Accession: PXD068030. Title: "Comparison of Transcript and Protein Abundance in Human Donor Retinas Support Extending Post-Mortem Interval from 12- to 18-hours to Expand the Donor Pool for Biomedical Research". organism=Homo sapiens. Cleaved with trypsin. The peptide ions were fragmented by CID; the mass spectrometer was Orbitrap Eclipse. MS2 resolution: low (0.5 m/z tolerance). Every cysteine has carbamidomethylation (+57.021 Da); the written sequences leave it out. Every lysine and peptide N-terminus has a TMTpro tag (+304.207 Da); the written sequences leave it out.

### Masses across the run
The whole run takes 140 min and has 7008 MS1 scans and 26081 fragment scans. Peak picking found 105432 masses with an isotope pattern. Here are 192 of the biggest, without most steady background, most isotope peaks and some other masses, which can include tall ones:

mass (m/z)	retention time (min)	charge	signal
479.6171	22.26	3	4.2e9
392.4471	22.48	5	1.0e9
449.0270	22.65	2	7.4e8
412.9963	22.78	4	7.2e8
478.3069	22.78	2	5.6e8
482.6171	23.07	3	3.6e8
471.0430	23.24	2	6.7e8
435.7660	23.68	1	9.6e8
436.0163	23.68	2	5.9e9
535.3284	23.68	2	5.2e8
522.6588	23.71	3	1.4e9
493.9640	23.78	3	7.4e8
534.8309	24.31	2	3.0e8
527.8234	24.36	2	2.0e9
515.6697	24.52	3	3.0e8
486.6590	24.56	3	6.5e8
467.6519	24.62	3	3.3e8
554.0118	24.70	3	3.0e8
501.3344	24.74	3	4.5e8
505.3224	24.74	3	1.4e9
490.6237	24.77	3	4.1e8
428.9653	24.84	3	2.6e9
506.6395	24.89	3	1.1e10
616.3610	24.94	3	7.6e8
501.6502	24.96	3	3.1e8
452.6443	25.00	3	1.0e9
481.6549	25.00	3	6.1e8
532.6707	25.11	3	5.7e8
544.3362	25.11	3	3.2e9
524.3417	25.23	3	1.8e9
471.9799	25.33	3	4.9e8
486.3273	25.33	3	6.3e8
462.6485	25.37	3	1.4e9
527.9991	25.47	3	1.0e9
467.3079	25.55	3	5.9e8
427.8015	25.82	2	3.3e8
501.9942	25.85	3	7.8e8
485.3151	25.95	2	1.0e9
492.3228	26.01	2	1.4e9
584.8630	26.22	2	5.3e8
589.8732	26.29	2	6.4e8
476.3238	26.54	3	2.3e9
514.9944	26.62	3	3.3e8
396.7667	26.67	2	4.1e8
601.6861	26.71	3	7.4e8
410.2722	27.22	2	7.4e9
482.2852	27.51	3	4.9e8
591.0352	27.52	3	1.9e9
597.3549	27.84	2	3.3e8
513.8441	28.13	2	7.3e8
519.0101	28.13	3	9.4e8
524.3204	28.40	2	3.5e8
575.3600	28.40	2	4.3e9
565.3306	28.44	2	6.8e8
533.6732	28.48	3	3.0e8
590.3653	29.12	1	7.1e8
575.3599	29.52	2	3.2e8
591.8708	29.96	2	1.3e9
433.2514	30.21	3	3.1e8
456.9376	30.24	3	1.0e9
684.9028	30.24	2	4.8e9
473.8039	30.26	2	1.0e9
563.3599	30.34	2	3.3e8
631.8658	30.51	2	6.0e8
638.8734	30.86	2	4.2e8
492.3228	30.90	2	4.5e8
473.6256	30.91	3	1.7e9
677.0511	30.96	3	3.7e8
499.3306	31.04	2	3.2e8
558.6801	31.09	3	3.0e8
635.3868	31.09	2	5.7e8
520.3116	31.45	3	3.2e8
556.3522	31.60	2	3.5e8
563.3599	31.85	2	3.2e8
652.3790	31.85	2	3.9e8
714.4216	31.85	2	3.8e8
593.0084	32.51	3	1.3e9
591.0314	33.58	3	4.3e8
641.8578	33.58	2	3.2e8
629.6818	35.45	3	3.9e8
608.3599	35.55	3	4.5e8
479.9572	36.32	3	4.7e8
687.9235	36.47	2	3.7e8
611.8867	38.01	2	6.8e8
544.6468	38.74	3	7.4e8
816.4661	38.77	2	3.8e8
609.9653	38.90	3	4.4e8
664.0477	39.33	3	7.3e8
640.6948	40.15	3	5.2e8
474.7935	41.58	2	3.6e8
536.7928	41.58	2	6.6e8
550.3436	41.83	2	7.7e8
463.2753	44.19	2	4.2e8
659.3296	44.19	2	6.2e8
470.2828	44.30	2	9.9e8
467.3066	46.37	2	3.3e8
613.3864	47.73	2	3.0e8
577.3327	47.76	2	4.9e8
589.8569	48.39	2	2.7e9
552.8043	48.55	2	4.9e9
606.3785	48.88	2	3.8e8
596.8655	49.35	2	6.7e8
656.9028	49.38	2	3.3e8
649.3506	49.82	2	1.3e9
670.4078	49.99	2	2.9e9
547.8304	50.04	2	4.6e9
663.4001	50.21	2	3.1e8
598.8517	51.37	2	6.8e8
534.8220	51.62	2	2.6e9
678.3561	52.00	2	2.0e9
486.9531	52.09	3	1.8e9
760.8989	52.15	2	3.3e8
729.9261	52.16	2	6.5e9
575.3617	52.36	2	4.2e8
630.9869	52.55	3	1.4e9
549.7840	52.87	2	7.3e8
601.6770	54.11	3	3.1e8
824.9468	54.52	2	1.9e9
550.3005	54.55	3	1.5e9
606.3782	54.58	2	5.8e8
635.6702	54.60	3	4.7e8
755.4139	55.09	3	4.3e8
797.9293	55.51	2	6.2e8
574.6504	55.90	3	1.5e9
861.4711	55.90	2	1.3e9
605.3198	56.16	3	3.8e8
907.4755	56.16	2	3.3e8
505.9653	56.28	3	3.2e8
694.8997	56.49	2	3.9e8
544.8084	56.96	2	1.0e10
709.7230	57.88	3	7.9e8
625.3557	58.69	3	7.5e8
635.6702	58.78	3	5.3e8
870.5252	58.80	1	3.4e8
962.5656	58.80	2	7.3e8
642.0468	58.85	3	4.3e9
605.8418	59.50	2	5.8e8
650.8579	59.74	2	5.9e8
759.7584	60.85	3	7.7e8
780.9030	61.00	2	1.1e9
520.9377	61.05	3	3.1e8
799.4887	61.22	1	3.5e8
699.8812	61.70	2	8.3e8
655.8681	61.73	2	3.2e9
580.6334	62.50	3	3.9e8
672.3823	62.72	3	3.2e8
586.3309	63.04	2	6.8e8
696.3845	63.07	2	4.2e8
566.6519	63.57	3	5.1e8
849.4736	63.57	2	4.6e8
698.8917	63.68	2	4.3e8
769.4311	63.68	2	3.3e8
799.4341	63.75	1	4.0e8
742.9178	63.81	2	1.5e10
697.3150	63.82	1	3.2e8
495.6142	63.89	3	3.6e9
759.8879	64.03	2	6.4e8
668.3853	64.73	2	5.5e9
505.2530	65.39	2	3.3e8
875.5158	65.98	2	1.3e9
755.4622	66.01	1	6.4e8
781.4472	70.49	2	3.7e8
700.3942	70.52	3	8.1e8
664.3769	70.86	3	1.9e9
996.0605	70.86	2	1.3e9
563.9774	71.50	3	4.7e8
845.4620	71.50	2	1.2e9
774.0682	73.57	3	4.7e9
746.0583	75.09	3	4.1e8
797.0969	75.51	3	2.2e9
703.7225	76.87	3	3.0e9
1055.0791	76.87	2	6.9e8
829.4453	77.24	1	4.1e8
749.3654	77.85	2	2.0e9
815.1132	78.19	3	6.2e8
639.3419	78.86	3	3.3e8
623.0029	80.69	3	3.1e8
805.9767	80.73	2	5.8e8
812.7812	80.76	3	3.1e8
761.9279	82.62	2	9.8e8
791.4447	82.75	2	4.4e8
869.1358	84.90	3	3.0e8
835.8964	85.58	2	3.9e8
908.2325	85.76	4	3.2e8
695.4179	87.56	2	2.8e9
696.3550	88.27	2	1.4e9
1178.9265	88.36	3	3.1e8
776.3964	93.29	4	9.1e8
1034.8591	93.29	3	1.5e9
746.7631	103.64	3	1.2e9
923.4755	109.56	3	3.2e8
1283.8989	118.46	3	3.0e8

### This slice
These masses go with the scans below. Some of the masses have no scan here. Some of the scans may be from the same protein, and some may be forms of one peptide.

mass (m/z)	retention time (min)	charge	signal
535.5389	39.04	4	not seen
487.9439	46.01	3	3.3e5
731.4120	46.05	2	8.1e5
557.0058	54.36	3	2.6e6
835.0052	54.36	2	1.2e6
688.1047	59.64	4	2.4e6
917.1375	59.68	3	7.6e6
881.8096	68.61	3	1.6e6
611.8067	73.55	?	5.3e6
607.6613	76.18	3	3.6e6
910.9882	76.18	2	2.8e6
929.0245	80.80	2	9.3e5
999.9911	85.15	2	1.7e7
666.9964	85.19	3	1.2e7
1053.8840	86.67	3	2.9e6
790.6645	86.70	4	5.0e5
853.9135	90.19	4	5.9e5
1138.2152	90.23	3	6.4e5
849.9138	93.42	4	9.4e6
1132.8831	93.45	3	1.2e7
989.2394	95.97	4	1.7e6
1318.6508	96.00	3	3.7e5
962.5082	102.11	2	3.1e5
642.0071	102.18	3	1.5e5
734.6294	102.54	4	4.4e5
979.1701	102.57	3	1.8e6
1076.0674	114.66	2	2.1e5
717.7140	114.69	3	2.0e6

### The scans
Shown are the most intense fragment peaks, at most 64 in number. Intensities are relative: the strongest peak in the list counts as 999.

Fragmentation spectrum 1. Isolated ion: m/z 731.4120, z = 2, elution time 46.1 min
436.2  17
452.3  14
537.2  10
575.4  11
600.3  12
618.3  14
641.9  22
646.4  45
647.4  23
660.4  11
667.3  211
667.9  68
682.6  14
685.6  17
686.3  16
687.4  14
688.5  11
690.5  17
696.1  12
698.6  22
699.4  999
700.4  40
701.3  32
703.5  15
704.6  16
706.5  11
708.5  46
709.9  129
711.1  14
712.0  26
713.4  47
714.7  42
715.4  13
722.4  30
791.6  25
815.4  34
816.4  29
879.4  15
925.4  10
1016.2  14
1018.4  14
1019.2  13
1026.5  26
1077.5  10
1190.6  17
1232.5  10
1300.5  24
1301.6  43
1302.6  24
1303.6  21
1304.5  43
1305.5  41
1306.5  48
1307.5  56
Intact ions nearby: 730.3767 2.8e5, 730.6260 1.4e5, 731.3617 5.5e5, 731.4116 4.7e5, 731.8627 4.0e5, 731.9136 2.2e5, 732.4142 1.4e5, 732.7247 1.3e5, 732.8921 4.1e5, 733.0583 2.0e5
Assigned peaks:
y(9): 1026.5
Rank 1: MTANQVQIPR
Confidence: 0.90

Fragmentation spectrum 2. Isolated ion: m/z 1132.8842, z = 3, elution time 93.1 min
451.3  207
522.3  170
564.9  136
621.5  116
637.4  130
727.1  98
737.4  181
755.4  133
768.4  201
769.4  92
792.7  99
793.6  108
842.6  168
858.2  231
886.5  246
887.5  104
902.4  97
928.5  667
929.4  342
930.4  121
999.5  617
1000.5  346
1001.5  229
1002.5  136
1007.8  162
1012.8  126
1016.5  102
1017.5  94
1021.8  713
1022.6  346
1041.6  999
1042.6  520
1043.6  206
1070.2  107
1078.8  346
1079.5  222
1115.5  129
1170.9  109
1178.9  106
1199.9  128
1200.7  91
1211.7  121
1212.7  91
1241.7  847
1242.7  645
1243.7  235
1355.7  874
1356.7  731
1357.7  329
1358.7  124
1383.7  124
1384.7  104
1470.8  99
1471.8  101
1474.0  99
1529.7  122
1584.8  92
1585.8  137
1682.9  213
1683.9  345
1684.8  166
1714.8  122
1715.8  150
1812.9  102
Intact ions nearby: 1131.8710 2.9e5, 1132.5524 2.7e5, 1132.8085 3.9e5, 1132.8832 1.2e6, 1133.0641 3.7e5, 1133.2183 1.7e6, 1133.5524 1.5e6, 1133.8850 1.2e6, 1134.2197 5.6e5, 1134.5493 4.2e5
Assigned peaks:
y(1): 451.3
y(2): 522.3
y(3): 637.4
y(4): 768.4
y(5): 928.5
y(6): 1041.6
y(8): 1211.7
y(10): 1383.7
y(11): 1470.8
y(12): 1585.8
y(12)(2+): 793.6
y(13): 1714.8
y(13)(2+): 858.2
y(16)(2+): 1021.8
y(17)(2+): 1078.8
y(19)(2+): 1199.9
b(4): 755.4
b(5): 886.5
b(6): 999.5
b(8): 1241.7
b(8)(2+): 621.5
b(9): 1355.7
b(12): 1682.9
b(15)(2+): 1007.8
b(19)(2+): 1178.9
b(24)(2+): 1474.0
b(4)-H2O: 737.4
b(10)(2+) or y(11)-H2O(2+): 727.1
y(4) isotope: 769.4
b(5) isotope: 887.5
y(5) isotope: 929.4
b(6) isotope: 1000.5
y(6) isotope: 1042.6
y(8) isotope: 1212.7
b(8) isotope: 1242.7
b(9) isotope: 1356.7
y(10) isotope: 1384.7
y(11) isotope: 1471.8
y(13) isotope: 1715.8
Rank 1: YDATMIEINPMVEDSDGAVLCMDAK
Confidence: 0.99

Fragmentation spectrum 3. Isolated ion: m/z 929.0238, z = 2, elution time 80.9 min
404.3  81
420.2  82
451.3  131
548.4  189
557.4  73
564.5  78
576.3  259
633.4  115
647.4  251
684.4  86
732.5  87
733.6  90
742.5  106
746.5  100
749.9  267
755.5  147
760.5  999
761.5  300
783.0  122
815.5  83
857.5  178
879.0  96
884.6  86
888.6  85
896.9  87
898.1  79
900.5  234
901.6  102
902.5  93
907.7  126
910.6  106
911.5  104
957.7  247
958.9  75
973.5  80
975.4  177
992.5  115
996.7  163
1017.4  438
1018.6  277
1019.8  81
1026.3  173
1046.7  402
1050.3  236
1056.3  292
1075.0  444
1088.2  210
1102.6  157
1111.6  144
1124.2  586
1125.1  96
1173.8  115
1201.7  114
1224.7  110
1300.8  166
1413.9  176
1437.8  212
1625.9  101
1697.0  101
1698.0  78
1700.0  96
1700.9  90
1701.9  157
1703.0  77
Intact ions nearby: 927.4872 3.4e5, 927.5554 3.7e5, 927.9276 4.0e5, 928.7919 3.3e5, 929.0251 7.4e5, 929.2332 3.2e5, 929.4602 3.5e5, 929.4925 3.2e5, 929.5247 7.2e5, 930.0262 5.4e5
Assigned peaks:
y(5): 557.4
y(7): 755.5
y(8): 884.6
y(10): 1111.6
y(11): 1224.7
y(13): 1437.8
b(1): 420.2
b(3): 633.4
b(4): 746.5
b(6): 973.5
b(7): 1102.6
b(8): 1201.7
b(9): 1300.8
b(10): 1413.9
b(12): 1625.9
Rank 1: DNVLNLEVVLPDGR
Confidence: 0.90

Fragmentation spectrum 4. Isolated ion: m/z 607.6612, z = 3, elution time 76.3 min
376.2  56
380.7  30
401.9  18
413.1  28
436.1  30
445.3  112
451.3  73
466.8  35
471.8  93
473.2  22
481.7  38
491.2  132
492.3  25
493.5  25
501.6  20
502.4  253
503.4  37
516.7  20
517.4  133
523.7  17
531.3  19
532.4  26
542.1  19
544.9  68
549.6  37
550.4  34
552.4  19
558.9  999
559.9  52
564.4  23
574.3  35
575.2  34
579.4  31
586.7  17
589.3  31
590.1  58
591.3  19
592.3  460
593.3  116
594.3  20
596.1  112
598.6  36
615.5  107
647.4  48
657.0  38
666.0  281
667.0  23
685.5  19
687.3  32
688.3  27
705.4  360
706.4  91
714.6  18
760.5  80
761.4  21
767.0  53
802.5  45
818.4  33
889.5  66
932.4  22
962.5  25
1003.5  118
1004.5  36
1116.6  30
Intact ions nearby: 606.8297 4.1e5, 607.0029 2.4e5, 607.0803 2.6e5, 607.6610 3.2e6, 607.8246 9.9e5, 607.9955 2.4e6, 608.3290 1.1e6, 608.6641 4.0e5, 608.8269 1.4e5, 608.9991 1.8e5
Assigned peaks:
y(3): 376.2
y(4): 491.2
y(5): 592.3
y(6): 705.4
y(7): 818.4
y(8)(2+): 466.8
b(2): 532.4
b(3): 647.4
b(4): 760.5
b(5): 889.5
b(5)(2+): 445.3
b(6): 1003.5
b(6)(2+): 502.4
b(7): 1116.6
b(7)(2+): 558.9
b(8)(2+): 615.5
b(9)(2+): 666.0
b(11)(2+): 767.0
y(5)-H2O: 574.3
y(6)-H2O: 687.3
y(4) isotope: 492.3
y(5) isotope: 593.3
y(6) isotope: 706.4
b(4) isotope: 761.4
b(6) isotope: 1004.5
Rank 1: NLDLENLITDSNR
Confidence: 0.99

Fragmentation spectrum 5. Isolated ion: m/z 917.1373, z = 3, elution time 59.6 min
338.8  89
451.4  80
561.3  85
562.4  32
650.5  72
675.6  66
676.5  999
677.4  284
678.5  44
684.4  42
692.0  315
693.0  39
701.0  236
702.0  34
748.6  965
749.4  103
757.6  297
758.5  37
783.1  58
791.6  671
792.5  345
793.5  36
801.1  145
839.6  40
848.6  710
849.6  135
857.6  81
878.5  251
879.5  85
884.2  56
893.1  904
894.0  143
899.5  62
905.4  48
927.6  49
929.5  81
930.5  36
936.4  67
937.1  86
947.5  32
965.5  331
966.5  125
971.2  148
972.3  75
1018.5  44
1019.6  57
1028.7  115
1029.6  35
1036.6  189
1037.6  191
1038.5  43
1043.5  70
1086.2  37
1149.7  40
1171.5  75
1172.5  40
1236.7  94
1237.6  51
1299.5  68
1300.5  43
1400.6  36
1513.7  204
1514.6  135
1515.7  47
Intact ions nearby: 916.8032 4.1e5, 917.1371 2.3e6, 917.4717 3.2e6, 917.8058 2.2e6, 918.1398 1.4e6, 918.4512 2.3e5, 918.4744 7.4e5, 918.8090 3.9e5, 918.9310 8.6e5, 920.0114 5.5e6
Assigned peaks:
y(1): 451.4
y(3): 676.5
y(3)(2+): 338.8
y(4): 791.6
y(5): 878.5
y(6): 965.5
y(7): 1036.6
y(8): 1149.7
y(9): 1236.7
y(10)(2+): 675.6
b(3): 684.4
b(6): 1043.5
b(7): 1171.5
b(8): 1299.5
b(9): 1400.6
b(9)(2+): 701.0
b(10): 1513.7
b(10)(2+): 757.6
b(11)(2+): 801.1
b(12)(2+): 857.6
b(13)(2+): 893.1
b(14)(2+): 936.4
b(16)(2+): 1037.6
b(17)(2+): 1086.2
y(2)-H2O: 561.3
y(6)-H2O: 947.5
y(7)-H2O: 1018.5
y(7)-NH3: 1019.6
b(9)-H2O(2+): 692.0
b(10)-H2O(2+): 748.6
b(12)-H2O(2+): 848.6
b(14)-H2O(2+): 927.6
b(15)-H2O(2+): 971.2
b(16)-H2O(2+): 1028.7
y(3) isotope: 677.4
y(4) isotope: 792.5
y(5) isotope: 879.5
y(6) isotope: 966.5
b(7) isotope: 1172.5
y(9) isotope: 1237.6
b(8) isotope: 1300.5
b(10) isotope: 1514.6
Rank 1: SYECQAQQTISLASSDPQK
Confidence: 0.99

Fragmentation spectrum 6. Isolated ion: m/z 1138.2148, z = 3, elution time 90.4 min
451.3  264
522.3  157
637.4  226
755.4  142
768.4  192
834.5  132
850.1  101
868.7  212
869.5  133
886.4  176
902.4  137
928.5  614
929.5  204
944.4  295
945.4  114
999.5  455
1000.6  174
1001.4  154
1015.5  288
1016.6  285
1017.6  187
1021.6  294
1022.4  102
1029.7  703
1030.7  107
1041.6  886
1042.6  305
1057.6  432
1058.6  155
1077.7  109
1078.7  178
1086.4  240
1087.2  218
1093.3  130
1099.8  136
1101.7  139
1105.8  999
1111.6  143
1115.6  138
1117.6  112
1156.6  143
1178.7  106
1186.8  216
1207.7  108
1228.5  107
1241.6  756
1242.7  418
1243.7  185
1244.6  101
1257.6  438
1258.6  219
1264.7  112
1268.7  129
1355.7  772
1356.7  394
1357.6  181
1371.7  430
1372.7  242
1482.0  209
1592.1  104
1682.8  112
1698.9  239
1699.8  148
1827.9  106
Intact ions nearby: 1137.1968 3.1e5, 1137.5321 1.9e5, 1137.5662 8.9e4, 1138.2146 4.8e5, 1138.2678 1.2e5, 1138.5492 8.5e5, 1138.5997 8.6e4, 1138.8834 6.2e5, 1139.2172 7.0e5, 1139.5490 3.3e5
Compared with scan 2, the neutral mass is about 15.99 Da heavier. The peaks in common include scan 2's b(8), b(9), y(1), y(2), y(3), y(4), y(5) and y(6). Shifted by that mass, divided by the ion's charge: that scan's b(12) to 1698.9, b(15)(2+) to 1015.5, b(19)(2+) to 1186.8, b(24)(2+) to 1482.0, y(16)(2+) to 1029.7.
Assigned peaks:
y(1): 451.3
y(2): 522.3
y(3): 637.4
y(4): 768.4
y(5): 928.5
y(6): 1041.6
y(9): 1268.7
y(16)(2+): 1029.7
y(17)(2+): 1086.4
y(19)(2+): 1207.7
b(4): 755.4
b(5): 886.4
b(6): 999.5
b(8): 1241.6
b(9): 1355.7
b(12): 1698.9
b(12)(2+): 850.1
b(13): 1827.9
b(15)(2+): 1015.5
b(17)(2+): 1101.7
b(19)(2+): 1186.8
b(24)(2+): 1482.0
y(17)-H2O(2+): 1077.7
y(5) isotope: 929.5
b(6) isotope: 1000.6
y(6) isotope: 1042.6
b(8) isotope: 1242.7
b(9) isotope: 1356.7
b(12) isotope: 1699.8
Rank 1: YDATMIEINPM(ox)VEDSDGAVLCMDAK
Confidence: 0.95

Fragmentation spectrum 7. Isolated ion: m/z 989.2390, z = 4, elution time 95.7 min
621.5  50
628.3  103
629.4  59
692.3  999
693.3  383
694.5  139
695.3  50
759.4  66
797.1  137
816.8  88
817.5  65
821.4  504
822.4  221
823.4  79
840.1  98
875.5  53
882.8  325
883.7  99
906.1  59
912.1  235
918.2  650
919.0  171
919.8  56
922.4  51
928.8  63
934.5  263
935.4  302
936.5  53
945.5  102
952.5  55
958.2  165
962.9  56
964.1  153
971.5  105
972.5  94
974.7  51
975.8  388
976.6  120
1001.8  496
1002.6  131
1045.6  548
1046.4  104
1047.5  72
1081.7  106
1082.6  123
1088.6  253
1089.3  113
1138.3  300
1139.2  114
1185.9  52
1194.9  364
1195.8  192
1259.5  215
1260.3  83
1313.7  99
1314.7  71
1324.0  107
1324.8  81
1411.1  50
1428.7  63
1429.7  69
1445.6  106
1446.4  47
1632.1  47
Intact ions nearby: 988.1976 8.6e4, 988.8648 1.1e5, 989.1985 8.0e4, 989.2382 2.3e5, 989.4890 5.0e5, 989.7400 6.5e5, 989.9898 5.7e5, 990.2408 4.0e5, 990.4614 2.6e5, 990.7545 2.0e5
Assigned peaks:
y(6): 692.3
y(7): 821.4
y(8): 934.5
b(5)(2+): 621.5
b(9)(2+): 882.8
b(10)(2+): 918.2
b(11)(2+): 975.8
b(13)(2+): 1081.7
b(14)(2+): 1138.3
b(15)(2+): 1194.9
b(16)(2+): 1259.5
b(17)(2+): 1324.0
b(19)(2+): 1411.1
b(23)(2+): 1632.1
y(17)-H2O(2+): 945.5
b(15)-H2O(2+): 1185.9
y(6) isotope: 693.3
y(7) isotope: 822.4
Rank 1: KTQQFFDEMADPDLLEESSSLLEPSEM(ox)GR
Confidence: 0.99

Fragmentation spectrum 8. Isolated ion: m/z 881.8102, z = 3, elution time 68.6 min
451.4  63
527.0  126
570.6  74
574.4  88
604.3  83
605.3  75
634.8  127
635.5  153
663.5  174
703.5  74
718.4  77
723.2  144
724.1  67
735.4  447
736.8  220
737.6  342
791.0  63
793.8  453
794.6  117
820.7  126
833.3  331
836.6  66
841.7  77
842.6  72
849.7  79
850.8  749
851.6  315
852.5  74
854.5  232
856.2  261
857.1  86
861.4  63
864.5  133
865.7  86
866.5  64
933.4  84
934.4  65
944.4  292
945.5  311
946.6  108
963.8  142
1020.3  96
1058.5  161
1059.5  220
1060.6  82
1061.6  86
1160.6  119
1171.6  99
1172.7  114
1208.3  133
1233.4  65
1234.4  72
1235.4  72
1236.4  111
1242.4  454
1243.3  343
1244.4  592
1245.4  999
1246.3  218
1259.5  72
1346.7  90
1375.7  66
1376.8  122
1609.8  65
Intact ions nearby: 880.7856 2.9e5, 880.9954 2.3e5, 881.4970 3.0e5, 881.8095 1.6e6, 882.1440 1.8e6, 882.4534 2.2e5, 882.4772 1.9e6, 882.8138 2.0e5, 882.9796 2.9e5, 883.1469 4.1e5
Assigned peaks:
y(6): 718.4
y(8): 944.4
y(9): 1058.5
y(10): 1171.6
y(12): 1375.7
y(15)(2+): 861.4
b(1): 737.6
b(4)(2+): 527.0
b(5)(2+): 570.6
b(6)(2+): 634.8
b(7)(2+): 663.5
b(8)(2+): 736.8
b(9)(2+): 793.8
b(10)(2+): 850.8
b(12)(2+): 963.8
b(13)(2+): 1020.3
b(17)(2+): 1235.4
Rank 1: KGEESEGFLNPELLETSR
Confidence: 0.99

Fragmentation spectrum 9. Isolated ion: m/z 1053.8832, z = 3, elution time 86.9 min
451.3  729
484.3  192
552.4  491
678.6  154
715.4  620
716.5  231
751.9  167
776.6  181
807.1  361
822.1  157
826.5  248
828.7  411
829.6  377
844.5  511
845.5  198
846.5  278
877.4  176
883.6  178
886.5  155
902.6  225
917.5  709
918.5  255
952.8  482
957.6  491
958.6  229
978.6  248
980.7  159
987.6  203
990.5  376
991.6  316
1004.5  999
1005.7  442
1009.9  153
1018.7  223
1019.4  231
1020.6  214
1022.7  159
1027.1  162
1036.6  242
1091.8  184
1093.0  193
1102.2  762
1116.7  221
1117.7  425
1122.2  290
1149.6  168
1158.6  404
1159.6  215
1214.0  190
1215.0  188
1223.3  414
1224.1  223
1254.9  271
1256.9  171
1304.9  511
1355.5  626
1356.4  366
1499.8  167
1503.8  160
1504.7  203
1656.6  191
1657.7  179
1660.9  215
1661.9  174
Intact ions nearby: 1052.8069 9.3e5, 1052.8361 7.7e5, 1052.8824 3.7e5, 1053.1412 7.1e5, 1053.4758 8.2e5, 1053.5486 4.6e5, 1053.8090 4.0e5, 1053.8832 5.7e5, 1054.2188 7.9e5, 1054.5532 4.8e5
Assigned peaks:
y(1): 451.3
y(2): 552.4
y(3): 715.4
y(4): 844.5
y(5): 957.6
y(10): 1499.8
y(11)(2+): 807.1
y(17)(2+): 1122.2
b(4): 846.5
b(5): 917.5
b(6): 1004.5
b(12): 1660.9
b(14)(2+): 952.8
b(17)(2+): 1102.2
b(18)(2+): 1158.6
b(19)(2+): 1223.3
b(20)(2+): 1304.9
b(21)(2+): 1355.5
y(4)-H2O: 826.5
b(6)-NH3: 987.6
b(12)-H2O(2+): 822.1
b(16)-H2O(2+): 1036.6
b(17)-H2O(2+): 1093.0
y(19)(2+) or b(19)-H2O(2+): 1214.0
y(3) isotope: 716.5
y(4) isotope: 845.5
b(5) isotope: 918.5
y(5) isotope: 958.6
b(6) isotope: 1005.7
b(12) isotope: 1661.9
Rank 1: QWNLASPSEETLNEGEILEYTK
Confidence: 0.99

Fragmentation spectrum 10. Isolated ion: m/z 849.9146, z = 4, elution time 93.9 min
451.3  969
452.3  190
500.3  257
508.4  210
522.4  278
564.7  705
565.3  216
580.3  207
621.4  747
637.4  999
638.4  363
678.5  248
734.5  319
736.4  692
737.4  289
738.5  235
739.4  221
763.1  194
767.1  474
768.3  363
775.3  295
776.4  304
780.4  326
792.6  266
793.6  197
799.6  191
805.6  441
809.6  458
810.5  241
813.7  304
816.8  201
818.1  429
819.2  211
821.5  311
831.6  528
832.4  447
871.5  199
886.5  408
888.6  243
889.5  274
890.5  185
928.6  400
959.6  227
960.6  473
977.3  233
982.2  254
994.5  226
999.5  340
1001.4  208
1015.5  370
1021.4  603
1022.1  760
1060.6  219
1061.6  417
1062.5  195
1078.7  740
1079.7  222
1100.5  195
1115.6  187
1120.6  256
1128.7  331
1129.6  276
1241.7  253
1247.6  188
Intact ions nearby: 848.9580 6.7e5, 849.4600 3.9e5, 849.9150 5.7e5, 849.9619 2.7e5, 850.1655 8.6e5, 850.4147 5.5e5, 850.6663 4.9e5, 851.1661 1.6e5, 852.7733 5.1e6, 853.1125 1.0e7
The same neutral mass as scan 2, at another charge. Recurring here: scan 2's b(8), y(1), y(2), y(3), y(4), y(5), y(16)(2+) and y(17)(2+).
Assigned peaks:
y(1): 451.3
y(2): 522.4
y(3): 637.4
y(4): 768.3
y(5): 928.6
y(16)(2+): 1021.4
y(17)(2+): 1078.7
b(5): 886.5
b(6): 999.5
b(7): 1128.7
b(8): 1241.7
b(2)-H2O: 565.3
a(7): 1100.5
y(1) isotope: 452.3
y(3) isotope: 638.4
b(7) isotope: 1129.6
Rank 1: YDATMIEINPMVEDSDGAVLCMDAK
Confidence: 0.90

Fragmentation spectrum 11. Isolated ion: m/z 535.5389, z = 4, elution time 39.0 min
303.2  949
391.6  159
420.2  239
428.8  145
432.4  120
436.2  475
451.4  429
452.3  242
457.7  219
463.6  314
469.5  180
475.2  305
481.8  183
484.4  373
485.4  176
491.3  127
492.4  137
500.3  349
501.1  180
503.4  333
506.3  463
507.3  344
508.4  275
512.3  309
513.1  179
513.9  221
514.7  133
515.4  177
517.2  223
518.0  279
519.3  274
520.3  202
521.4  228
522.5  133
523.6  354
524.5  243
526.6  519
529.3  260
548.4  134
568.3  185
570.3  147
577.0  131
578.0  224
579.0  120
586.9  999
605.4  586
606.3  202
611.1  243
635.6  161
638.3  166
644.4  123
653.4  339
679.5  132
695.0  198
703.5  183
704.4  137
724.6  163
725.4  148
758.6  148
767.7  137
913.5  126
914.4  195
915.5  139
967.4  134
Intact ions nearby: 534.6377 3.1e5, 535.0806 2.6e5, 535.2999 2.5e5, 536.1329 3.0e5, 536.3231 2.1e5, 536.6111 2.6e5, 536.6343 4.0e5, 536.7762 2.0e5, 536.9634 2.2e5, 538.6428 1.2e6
Assigned peaks:
y(1): 451.4
y(2): 508.4
y(3): 605.4
y(3)(2+): 303.2
y(8)(2+): 586.9
y(10)(2+): 679.5
b(3): 638.3
b(7)(2+): 484.4
b(10)(2+): 653.4
y(2)-NH3: 491.3
y(3) isotope: 606.3
Rank 1: M(ox)ADSGGQPQLTQPGK
Confidence: 0.99

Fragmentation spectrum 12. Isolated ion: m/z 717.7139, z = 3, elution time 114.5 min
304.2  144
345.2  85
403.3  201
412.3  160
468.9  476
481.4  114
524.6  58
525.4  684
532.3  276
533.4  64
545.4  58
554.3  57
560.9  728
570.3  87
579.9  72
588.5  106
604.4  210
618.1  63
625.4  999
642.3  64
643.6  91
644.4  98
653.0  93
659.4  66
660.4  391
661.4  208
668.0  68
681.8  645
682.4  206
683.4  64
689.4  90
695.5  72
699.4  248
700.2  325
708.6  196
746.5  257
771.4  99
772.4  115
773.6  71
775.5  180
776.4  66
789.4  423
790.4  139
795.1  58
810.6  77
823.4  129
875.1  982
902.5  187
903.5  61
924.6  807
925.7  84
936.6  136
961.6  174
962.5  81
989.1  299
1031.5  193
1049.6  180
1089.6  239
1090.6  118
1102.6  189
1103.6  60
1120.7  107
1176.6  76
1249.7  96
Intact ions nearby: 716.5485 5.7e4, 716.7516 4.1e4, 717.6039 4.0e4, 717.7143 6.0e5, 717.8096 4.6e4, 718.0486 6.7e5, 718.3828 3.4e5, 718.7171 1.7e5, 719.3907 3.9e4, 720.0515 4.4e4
Assigned peaks:
y(2): 304.2
y(3): 403.3
y(4): 532.3
y(5): 660.4
y(6): 789.4
y(7): 902.5
y(8): 1031.5
y(9): 1102.6
b(3): 695.5
b(4): 823.4
b(4)(2+): 412.3
b(5): 936.6
b(5)(2+): 468.9
b(6): 1049.6
b(6)(2+): 525.4
b(7): 1120.7
b(7)(2+): 560.9
b(8): 1249.7
b(8)(2+): 625.4
b(9)(2+): 681.8
b(10)(2+): 746.5
b(11)(2+): 810.6
b(12)(2+): 875.1
b(13)(2+): 924.6
b(14)(2+): 989.1
y(5)-H2O: 642.3
y(6)-H2O: 771.4
y(6)-NH3: 772.4
y(4) isotope: 533.4
y(5) isotope: 661.4
y(6) isotope: 790.4
y(7) isotope: 903.5
y(9) isotope: 1103.6
Rank 1: DFQQLLAELEQEVER
Confidence: 0.99

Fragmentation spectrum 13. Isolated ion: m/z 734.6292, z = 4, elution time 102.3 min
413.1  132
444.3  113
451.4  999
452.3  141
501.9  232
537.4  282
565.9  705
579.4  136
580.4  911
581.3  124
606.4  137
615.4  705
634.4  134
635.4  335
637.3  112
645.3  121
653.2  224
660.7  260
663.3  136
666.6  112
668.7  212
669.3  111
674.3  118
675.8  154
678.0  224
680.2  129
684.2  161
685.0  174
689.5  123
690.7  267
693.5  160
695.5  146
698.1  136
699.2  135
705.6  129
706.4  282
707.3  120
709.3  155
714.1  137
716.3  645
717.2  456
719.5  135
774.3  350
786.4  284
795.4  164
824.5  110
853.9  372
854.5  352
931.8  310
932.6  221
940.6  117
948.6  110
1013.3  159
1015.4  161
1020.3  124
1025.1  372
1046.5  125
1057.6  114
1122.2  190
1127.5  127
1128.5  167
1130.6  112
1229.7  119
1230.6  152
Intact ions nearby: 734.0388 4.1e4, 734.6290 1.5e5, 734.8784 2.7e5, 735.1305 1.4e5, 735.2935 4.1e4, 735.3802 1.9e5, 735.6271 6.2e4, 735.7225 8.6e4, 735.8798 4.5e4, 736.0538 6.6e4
Assigned peaks:
y(1): 451.4
y(2): 580.4
y(3): 693.5
y(11)(2+): 853.9
y(15)(2+): 1025.1
b(3): 645.3
b(8): 1130.6
b(8)(2+): 565.9
b(9): 1229.7
b(9)(2+): 615.4
b(10)(2+): 695.5
b(12)(2+): 824.5
b(14)(2+): 940.6
b(16)(2+): 1057.6
b(17)(2+): 1122.2
b(4) or y(10)(2+): 774.3
y(13)(2+) or b(14)-H2O(2+): 931.8
y(1) isotope: 452.3
y(2) isotope: 581.3
Rank 1: ILNEIDAGVCEEMTYAEIEK
Confidence: 0.99

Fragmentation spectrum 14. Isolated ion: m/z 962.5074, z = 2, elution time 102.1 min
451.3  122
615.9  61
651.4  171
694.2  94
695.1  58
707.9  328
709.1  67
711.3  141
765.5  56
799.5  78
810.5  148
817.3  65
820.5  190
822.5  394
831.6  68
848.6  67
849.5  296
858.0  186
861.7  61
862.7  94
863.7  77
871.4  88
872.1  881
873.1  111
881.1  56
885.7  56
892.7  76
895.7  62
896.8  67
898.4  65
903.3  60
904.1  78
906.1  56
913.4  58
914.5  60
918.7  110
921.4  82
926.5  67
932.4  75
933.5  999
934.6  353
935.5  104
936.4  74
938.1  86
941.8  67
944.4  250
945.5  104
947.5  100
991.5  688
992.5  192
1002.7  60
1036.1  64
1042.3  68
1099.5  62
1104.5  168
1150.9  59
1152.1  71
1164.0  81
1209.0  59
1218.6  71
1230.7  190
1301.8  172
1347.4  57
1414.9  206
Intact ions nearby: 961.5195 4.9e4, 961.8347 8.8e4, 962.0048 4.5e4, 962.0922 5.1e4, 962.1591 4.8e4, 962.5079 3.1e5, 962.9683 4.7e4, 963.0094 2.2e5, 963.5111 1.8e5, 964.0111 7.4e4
Assigned peaks:
y(7): 765.5
y(9): 991.5
y(10): 1104.5
b(4): 820.5
b(5): 933.5
b(8): 1230.7
b(9): 1301.8
b(10): 1414.9
a(6): 1002.7
b(5) isotope: 934.6
y(9) isotope: 992.5
Rank 1: ICELLPEAAINDVY
Confidence: 0.90

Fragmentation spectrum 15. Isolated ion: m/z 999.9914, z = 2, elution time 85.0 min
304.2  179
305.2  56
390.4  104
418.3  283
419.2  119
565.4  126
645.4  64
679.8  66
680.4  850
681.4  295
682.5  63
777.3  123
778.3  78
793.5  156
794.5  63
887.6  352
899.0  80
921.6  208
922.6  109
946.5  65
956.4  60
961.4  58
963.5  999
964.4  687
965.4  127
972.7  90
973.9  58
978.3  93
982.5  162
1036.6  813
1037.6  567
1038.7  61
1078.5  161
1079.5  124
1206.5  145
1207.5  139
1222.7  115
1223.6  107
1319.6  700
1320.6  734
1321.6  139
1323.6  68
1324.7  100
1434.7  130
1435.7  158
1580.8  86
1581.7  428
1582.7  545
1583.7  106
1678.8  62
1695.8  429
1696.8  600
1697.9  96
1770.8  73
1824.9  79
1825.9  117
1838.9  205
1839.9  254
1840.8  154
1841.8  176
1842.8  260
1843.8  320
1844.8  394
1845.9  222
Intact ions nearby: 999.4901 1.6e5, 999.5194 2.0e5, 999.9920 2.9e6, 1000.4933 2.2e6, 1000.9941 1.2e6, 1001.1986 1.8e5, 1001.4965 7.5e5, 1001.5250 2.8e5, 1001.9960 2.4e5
Assigned peaks:
y(2): 304.2
y(3): 419.2
y(6): 777.3
y(7): 963.5
y(8): 1078.5
y(9): 1206.5
y(10): 1319.6
y(11): 1434.7
y(12): 1581.7
b(1): 418.3
b(2): 565.4
b(3): 680.4
b(4): 793.5
b(5): 921.6
b(6): 1036.6
b(7): 1222.7
b(8): 1323.6
b(10): 1580.8
b(11): 1695.8
b(12): 1824.9
y(7)-NH3: 946.5
b(11)-NH3: 1678.8
a(1): 390.4
b(3) isotope: 681.4
y(6) isotope: 778.3
b(4) isotope: 794.5
b(5) isotope: 922.6
y(7) isotope: 964.4
b(6) isotope: 1037.6
y(8) isotope: 1079.5
y(9) isotope: 1207.5
b(7) isotope: 1223.6
Rank 1: IFDLQDWTQEDER
Confidence: 0.99

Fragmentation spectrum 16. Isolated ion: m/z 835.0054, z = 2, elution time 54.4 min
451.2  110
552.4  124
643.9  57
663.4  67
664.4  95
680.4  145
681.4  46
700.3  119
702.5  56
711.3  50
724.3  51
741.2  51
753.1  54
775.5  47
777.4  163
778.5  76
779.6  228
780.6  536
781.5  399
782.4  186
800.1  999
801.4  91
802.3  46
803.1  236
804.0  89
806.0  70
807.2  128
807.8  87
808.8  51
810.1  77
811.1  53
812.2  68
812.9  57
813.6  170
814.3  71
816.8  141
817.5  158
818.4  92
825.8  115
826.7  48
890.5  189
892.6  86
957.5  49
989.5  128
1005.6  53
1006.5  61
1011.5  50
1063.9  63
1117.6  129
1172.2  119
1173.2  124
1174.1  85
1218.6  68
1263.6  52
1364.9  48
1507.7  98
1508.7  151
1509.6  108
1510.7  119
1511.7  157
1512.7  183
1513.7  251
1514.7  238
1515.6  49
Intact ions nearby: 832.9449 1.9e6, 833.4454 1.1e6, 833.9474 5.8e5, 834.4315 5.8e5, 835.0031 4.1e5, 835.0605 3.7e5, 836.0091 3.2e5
Assigned peaks:
y(1): 451.2
y(2): 552.4
y(3): 680.4
y(4): 779.6
y(5): 892.6
y(6): 1005.6
b(3): 664.4
b(4): 777.4
b(5): 890.5
b(6): 989.5
b(7): 1117.6
b(8): 1218.6
y(3)-NH3: 663.4
y(3) isotope: 681.4
b(4) isotope: 778.5
Rank 1: TEELIVQTK
Confidence: 0.99

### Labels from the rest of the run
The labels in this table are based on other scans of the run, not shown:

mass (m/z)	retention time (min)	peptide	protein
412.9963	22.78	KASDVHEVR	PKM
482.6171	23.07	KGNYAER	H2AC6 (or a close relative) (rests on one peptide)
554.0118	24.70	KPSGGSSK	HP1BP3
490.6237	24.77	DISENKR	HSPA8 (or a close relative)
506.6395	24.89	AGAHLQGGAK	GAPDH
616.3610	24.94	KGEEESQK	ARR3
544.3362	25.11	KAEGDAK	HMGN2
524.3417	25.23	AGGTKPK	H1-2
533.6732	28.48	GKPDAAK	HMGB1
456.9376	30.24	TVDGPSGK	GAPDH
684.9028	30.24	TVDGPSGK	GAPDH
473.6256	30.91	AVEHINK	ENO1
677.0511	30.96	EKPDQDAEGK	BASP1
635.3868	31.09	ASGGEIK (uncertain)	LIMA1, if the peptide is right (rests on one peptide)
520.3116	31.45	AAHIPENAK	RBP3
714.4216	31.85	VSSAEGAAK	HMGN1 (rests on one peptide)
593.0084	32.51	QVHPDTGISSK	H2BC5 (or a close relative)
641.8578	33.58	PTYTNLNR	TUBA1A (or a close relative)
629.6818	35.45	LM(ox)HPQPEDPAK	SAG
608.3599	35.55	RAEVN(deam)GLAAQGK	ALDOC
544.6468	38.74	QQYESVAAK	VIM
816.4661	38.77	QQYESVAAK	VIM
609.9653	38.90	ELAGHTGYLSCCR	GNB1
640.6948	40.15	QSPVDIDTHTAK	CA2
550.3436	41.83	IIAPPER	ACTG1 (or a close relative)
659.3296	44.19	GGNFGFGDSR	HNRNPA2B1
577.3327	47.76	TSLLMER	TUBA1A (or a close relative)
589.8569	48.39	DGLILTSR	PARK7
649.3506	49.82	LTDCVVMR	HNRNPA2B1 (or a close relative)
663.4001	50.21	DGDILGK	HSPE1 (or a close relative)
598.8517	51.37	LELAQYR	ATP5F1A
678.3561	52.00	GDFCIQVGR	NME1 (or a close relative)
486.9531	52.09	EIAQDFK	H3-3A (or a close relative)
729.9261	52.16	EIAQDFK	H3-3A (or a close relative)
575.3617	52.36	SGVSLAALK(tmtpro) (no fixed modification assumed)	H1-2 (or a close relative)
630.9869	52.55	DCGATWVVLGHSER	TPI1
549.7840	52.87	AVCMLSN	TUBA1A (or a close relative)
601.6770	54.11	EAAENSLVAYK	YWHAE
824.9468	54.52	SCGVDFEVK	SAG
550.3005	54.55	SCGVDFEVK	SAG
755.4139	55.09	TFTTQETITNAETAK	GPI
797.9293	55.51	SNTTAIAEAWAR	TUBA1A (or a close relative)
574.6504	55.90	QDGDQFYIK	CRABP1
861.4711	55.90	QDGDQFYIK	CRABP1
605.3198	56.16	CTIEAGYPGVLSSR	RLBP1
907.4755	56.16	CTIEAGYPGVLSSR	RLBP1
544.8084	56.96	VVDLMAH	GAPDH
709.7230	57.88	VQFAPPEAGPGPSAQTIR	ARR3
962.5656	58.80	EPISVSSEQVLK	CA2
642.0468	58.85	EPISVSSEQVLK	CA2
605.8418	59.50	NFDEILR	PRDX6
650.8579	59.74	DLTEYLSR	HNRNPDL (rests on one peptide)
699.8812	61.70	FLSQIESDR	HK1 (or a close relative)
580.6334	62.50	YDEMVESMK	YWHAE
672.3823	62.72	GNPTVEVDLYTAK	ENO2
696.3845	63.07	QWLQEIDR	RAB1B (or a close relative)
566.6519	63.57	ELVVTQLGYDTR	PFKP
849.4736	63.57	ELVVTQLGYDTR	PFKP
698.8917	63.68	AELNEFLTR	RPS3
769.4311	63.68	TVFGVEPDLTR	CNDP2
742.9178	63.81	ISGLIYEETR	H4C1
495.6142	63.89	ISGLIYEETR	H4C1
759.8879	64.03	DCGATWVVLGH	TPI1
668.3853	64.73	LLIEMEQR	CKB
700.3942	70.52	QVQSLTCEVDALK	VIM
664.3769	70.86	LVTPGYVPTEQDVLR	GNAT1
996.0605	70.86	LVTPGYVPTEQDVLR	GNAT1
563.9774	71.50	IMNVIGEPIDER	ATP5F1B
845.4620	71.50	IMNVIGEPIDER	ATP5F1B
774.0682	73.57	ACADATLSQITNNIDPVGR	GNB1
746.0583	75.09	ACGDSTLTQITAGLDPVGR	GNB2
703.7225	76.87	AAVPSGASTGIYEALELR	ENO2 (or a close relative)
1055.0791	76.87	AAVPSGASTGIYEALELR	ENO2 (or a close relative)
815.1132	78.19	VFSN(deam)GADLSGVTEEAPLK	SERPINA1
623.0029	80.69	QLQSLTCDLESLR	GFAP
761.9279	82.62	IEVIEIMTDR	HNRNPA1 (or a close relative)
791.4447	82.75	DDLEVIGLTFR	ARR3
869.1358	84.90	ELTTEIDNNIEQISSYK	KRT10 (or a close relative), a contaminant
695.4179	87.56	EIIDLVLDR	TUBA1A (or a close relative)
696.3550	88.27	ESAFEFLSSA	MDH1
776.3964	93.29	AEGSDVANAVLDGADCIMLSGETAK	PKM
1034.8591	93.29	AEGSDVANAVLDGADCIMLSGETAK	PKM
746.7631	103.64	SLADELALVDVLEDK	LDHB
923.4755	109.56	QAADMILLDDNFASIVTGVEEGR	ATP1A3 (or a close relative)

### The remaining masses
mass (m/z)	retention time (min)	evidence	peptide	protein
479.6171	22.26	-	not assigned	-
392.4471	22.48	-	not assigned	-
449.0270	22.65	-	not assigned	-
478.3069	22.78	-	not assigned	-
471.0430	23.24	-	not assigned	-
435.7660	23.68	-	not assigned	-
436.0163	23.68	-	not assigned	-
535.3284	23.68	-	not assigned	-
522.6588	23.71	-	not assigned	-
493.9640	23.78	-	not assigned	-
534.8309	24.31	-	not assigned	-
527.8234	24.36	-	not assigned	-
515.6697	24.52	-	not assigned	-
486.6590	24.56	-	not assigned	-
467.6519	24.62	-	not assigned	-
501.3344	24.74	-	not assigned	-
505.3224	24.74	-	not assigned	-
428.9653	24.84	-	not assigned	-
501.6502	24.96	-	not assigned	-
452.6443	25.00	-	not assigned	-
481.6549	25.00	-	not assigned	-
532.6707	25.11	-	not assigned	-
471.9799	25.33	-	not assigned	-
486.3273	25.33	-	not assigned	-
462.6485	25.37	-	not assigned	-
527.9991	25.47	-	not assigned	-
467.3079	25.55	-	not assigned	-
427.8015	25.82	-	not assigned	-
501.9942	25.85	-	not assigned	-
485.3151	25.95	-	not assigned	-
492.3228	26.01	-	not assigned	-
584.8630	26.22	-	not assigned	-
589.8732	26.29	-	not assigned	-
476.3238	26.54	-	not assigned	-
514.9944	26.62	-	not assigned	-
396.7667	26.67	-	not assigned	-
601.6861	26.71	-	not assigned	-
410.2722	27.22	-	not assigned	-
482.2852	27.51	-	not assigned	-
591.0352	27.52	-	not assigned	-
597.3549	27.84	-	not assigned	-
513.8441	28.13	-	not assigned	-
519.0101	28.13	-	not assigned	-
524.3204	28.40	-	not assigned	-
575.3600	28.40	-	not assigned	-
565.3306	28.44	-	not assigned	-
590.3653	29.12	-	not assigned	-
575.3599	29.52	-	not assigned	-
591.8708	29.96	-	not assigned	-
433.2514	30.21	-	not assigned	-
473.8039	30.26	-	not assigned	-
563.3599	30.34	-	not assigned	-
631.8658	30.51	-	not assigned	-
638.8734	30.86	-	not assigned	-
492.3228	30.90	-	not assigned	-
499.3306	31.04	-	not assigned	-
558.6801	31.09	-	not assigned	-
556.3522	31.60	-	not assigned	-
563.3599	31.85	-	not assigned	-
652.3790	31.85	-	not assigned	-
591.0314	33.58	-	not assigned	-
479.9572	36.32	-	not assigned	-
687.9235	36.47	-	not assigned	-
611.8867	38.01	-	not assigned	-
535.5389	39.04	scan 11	M(ox)ADSGGQPQLTQPGK	NDRG2
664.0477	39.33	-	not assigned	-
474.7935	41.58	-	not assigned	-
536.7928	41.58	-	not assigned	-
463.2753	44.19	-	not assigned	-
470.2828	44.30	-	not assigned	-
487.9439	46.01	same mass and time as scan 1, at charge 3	MTANQVQIPR	LAMP5
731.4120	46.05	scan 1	MTANQVQIPR	LAMP5
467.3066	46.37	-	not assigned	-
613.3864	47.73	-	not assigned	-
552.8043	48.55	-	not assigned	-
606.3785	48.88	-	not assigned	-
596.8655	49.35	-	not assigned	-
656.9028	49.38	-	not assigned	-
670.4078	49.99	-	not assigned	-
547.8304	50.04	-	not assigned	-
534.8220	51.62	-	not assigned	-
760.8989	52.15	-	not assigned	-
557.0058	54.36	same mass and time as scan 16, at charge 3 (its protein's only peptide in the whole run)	TEELIVQTK	NLN (rests on one peptide)
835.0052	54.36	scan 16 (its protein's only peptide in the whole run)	TEELIVQTK	NLN (rests on one peptide)
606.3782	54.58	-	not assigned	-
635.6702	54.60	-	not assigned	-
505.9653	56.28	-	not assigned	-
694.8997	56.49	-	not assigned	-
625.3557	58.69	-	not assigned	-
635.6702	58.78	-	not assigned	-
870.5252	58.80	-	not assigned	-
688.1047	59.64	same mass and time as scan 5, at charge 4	SYECQAQQTISLASSDPQK	LAMP5
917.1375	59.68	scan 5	SYECQAQQTISLASSDPQK	LAMP5
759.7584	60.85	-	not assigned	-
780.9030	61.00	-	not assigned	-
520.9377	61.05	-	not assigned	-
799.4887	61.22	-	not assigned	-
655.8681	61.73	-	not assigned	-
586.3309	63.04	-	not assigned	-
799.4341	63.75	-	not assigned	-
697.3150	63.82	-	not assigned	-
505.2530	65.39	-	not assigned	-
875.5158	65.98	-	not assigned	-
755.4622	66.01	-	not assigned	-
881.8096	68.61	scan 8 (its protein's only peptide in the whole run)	KGEESEGFLNPELLETSR	RBBP6 (rests on one peptide)
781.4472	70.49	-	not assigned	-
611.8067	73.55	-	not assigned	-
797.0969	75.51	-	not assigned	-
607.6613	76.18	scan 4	NLDLENLITDSNR	COPG2
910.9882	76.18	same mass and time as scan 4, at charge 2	NLDLENLITDSNR	COPG2
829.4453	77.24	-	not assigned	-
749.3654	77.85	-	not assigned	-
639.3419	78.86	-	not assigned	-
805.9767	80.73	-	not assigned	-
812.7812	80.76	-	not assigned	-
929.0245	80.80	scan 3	DNVLNLEVVLPDGR	LDHD
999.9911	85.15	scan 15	IFDLQDWTQEDER	SUCLA2
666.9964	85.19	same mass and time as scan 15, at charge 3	IFDLQDWTQEDER	SUCLA2
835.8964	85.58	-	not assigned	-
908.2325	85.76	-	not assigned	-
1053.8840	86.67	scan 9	QWNLASPSEETLNEGEILEYTK	CAMSAP2
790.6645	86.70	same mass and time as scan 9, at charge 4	QWNLASPSEETLNEGEILEYTK	CAMSAP2
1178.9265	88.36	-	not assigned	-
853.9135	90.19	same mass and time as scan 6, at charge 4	YDATMIEINPM(ox)VEDSDGAVLCMDAK	SUCLA2
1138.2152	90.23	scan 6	YDATMIEINPM(ox)VEDSDGAVLCMDAK	SUCLA2
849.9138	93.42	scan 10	YDATMIEINPMVEDSDGAVLCMDAK	SUCLA2
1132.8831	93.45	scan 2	YDATMIEINPMVEDSDGAVLCMDAK	SUCLA2
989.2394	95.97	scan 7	KTQQFFDEMADPDLLEESSSLLEPSEM(ox)GR	ATP6V0A1
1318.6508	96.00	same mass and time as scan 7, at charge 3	KTQQFFDEMADPDLLEESSSLLEPSEM(ox)GR	ATP6V0A1
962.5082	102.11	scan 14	ICELLPEAAINDVY	KPNB1
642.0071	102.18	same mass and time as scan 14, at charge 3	ICELLPEAAINDVY	KPNB1
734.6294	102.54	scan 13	ILNEIDAGVCEEMTYAEIEK	PFKFB2
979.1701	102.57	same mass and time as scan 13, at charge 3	ILNEIDAGVCEEMTYAEIEK	PFKFB2
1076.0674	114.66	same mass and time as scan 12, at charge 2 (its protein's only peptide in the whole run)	DFQQLLAELEQEVER	OGFOD2 (rests on one peptide)
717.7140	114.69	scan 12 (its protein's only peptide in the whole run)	DFQQLLAELEQEVER	OGFOD2 (rests on one peptide)
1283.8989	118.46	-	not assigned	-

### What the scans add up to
- Scans 1 and 5: 2 peptides of Lysosome-associated membrane glycoprotein 5 (LAMP5, Q9UJQ1). These scans cover residues 179-197 and 262-271 of its 280 residues.
- Scans 2, 6, 10 and 15: 2 peptides of Succinate--CoA ligase [ADP-forming] subunit beta, mitochondrial (SUCLA2, Q9P2R7). These scans cover residues 250-274 and 288-300 of its 463 residues.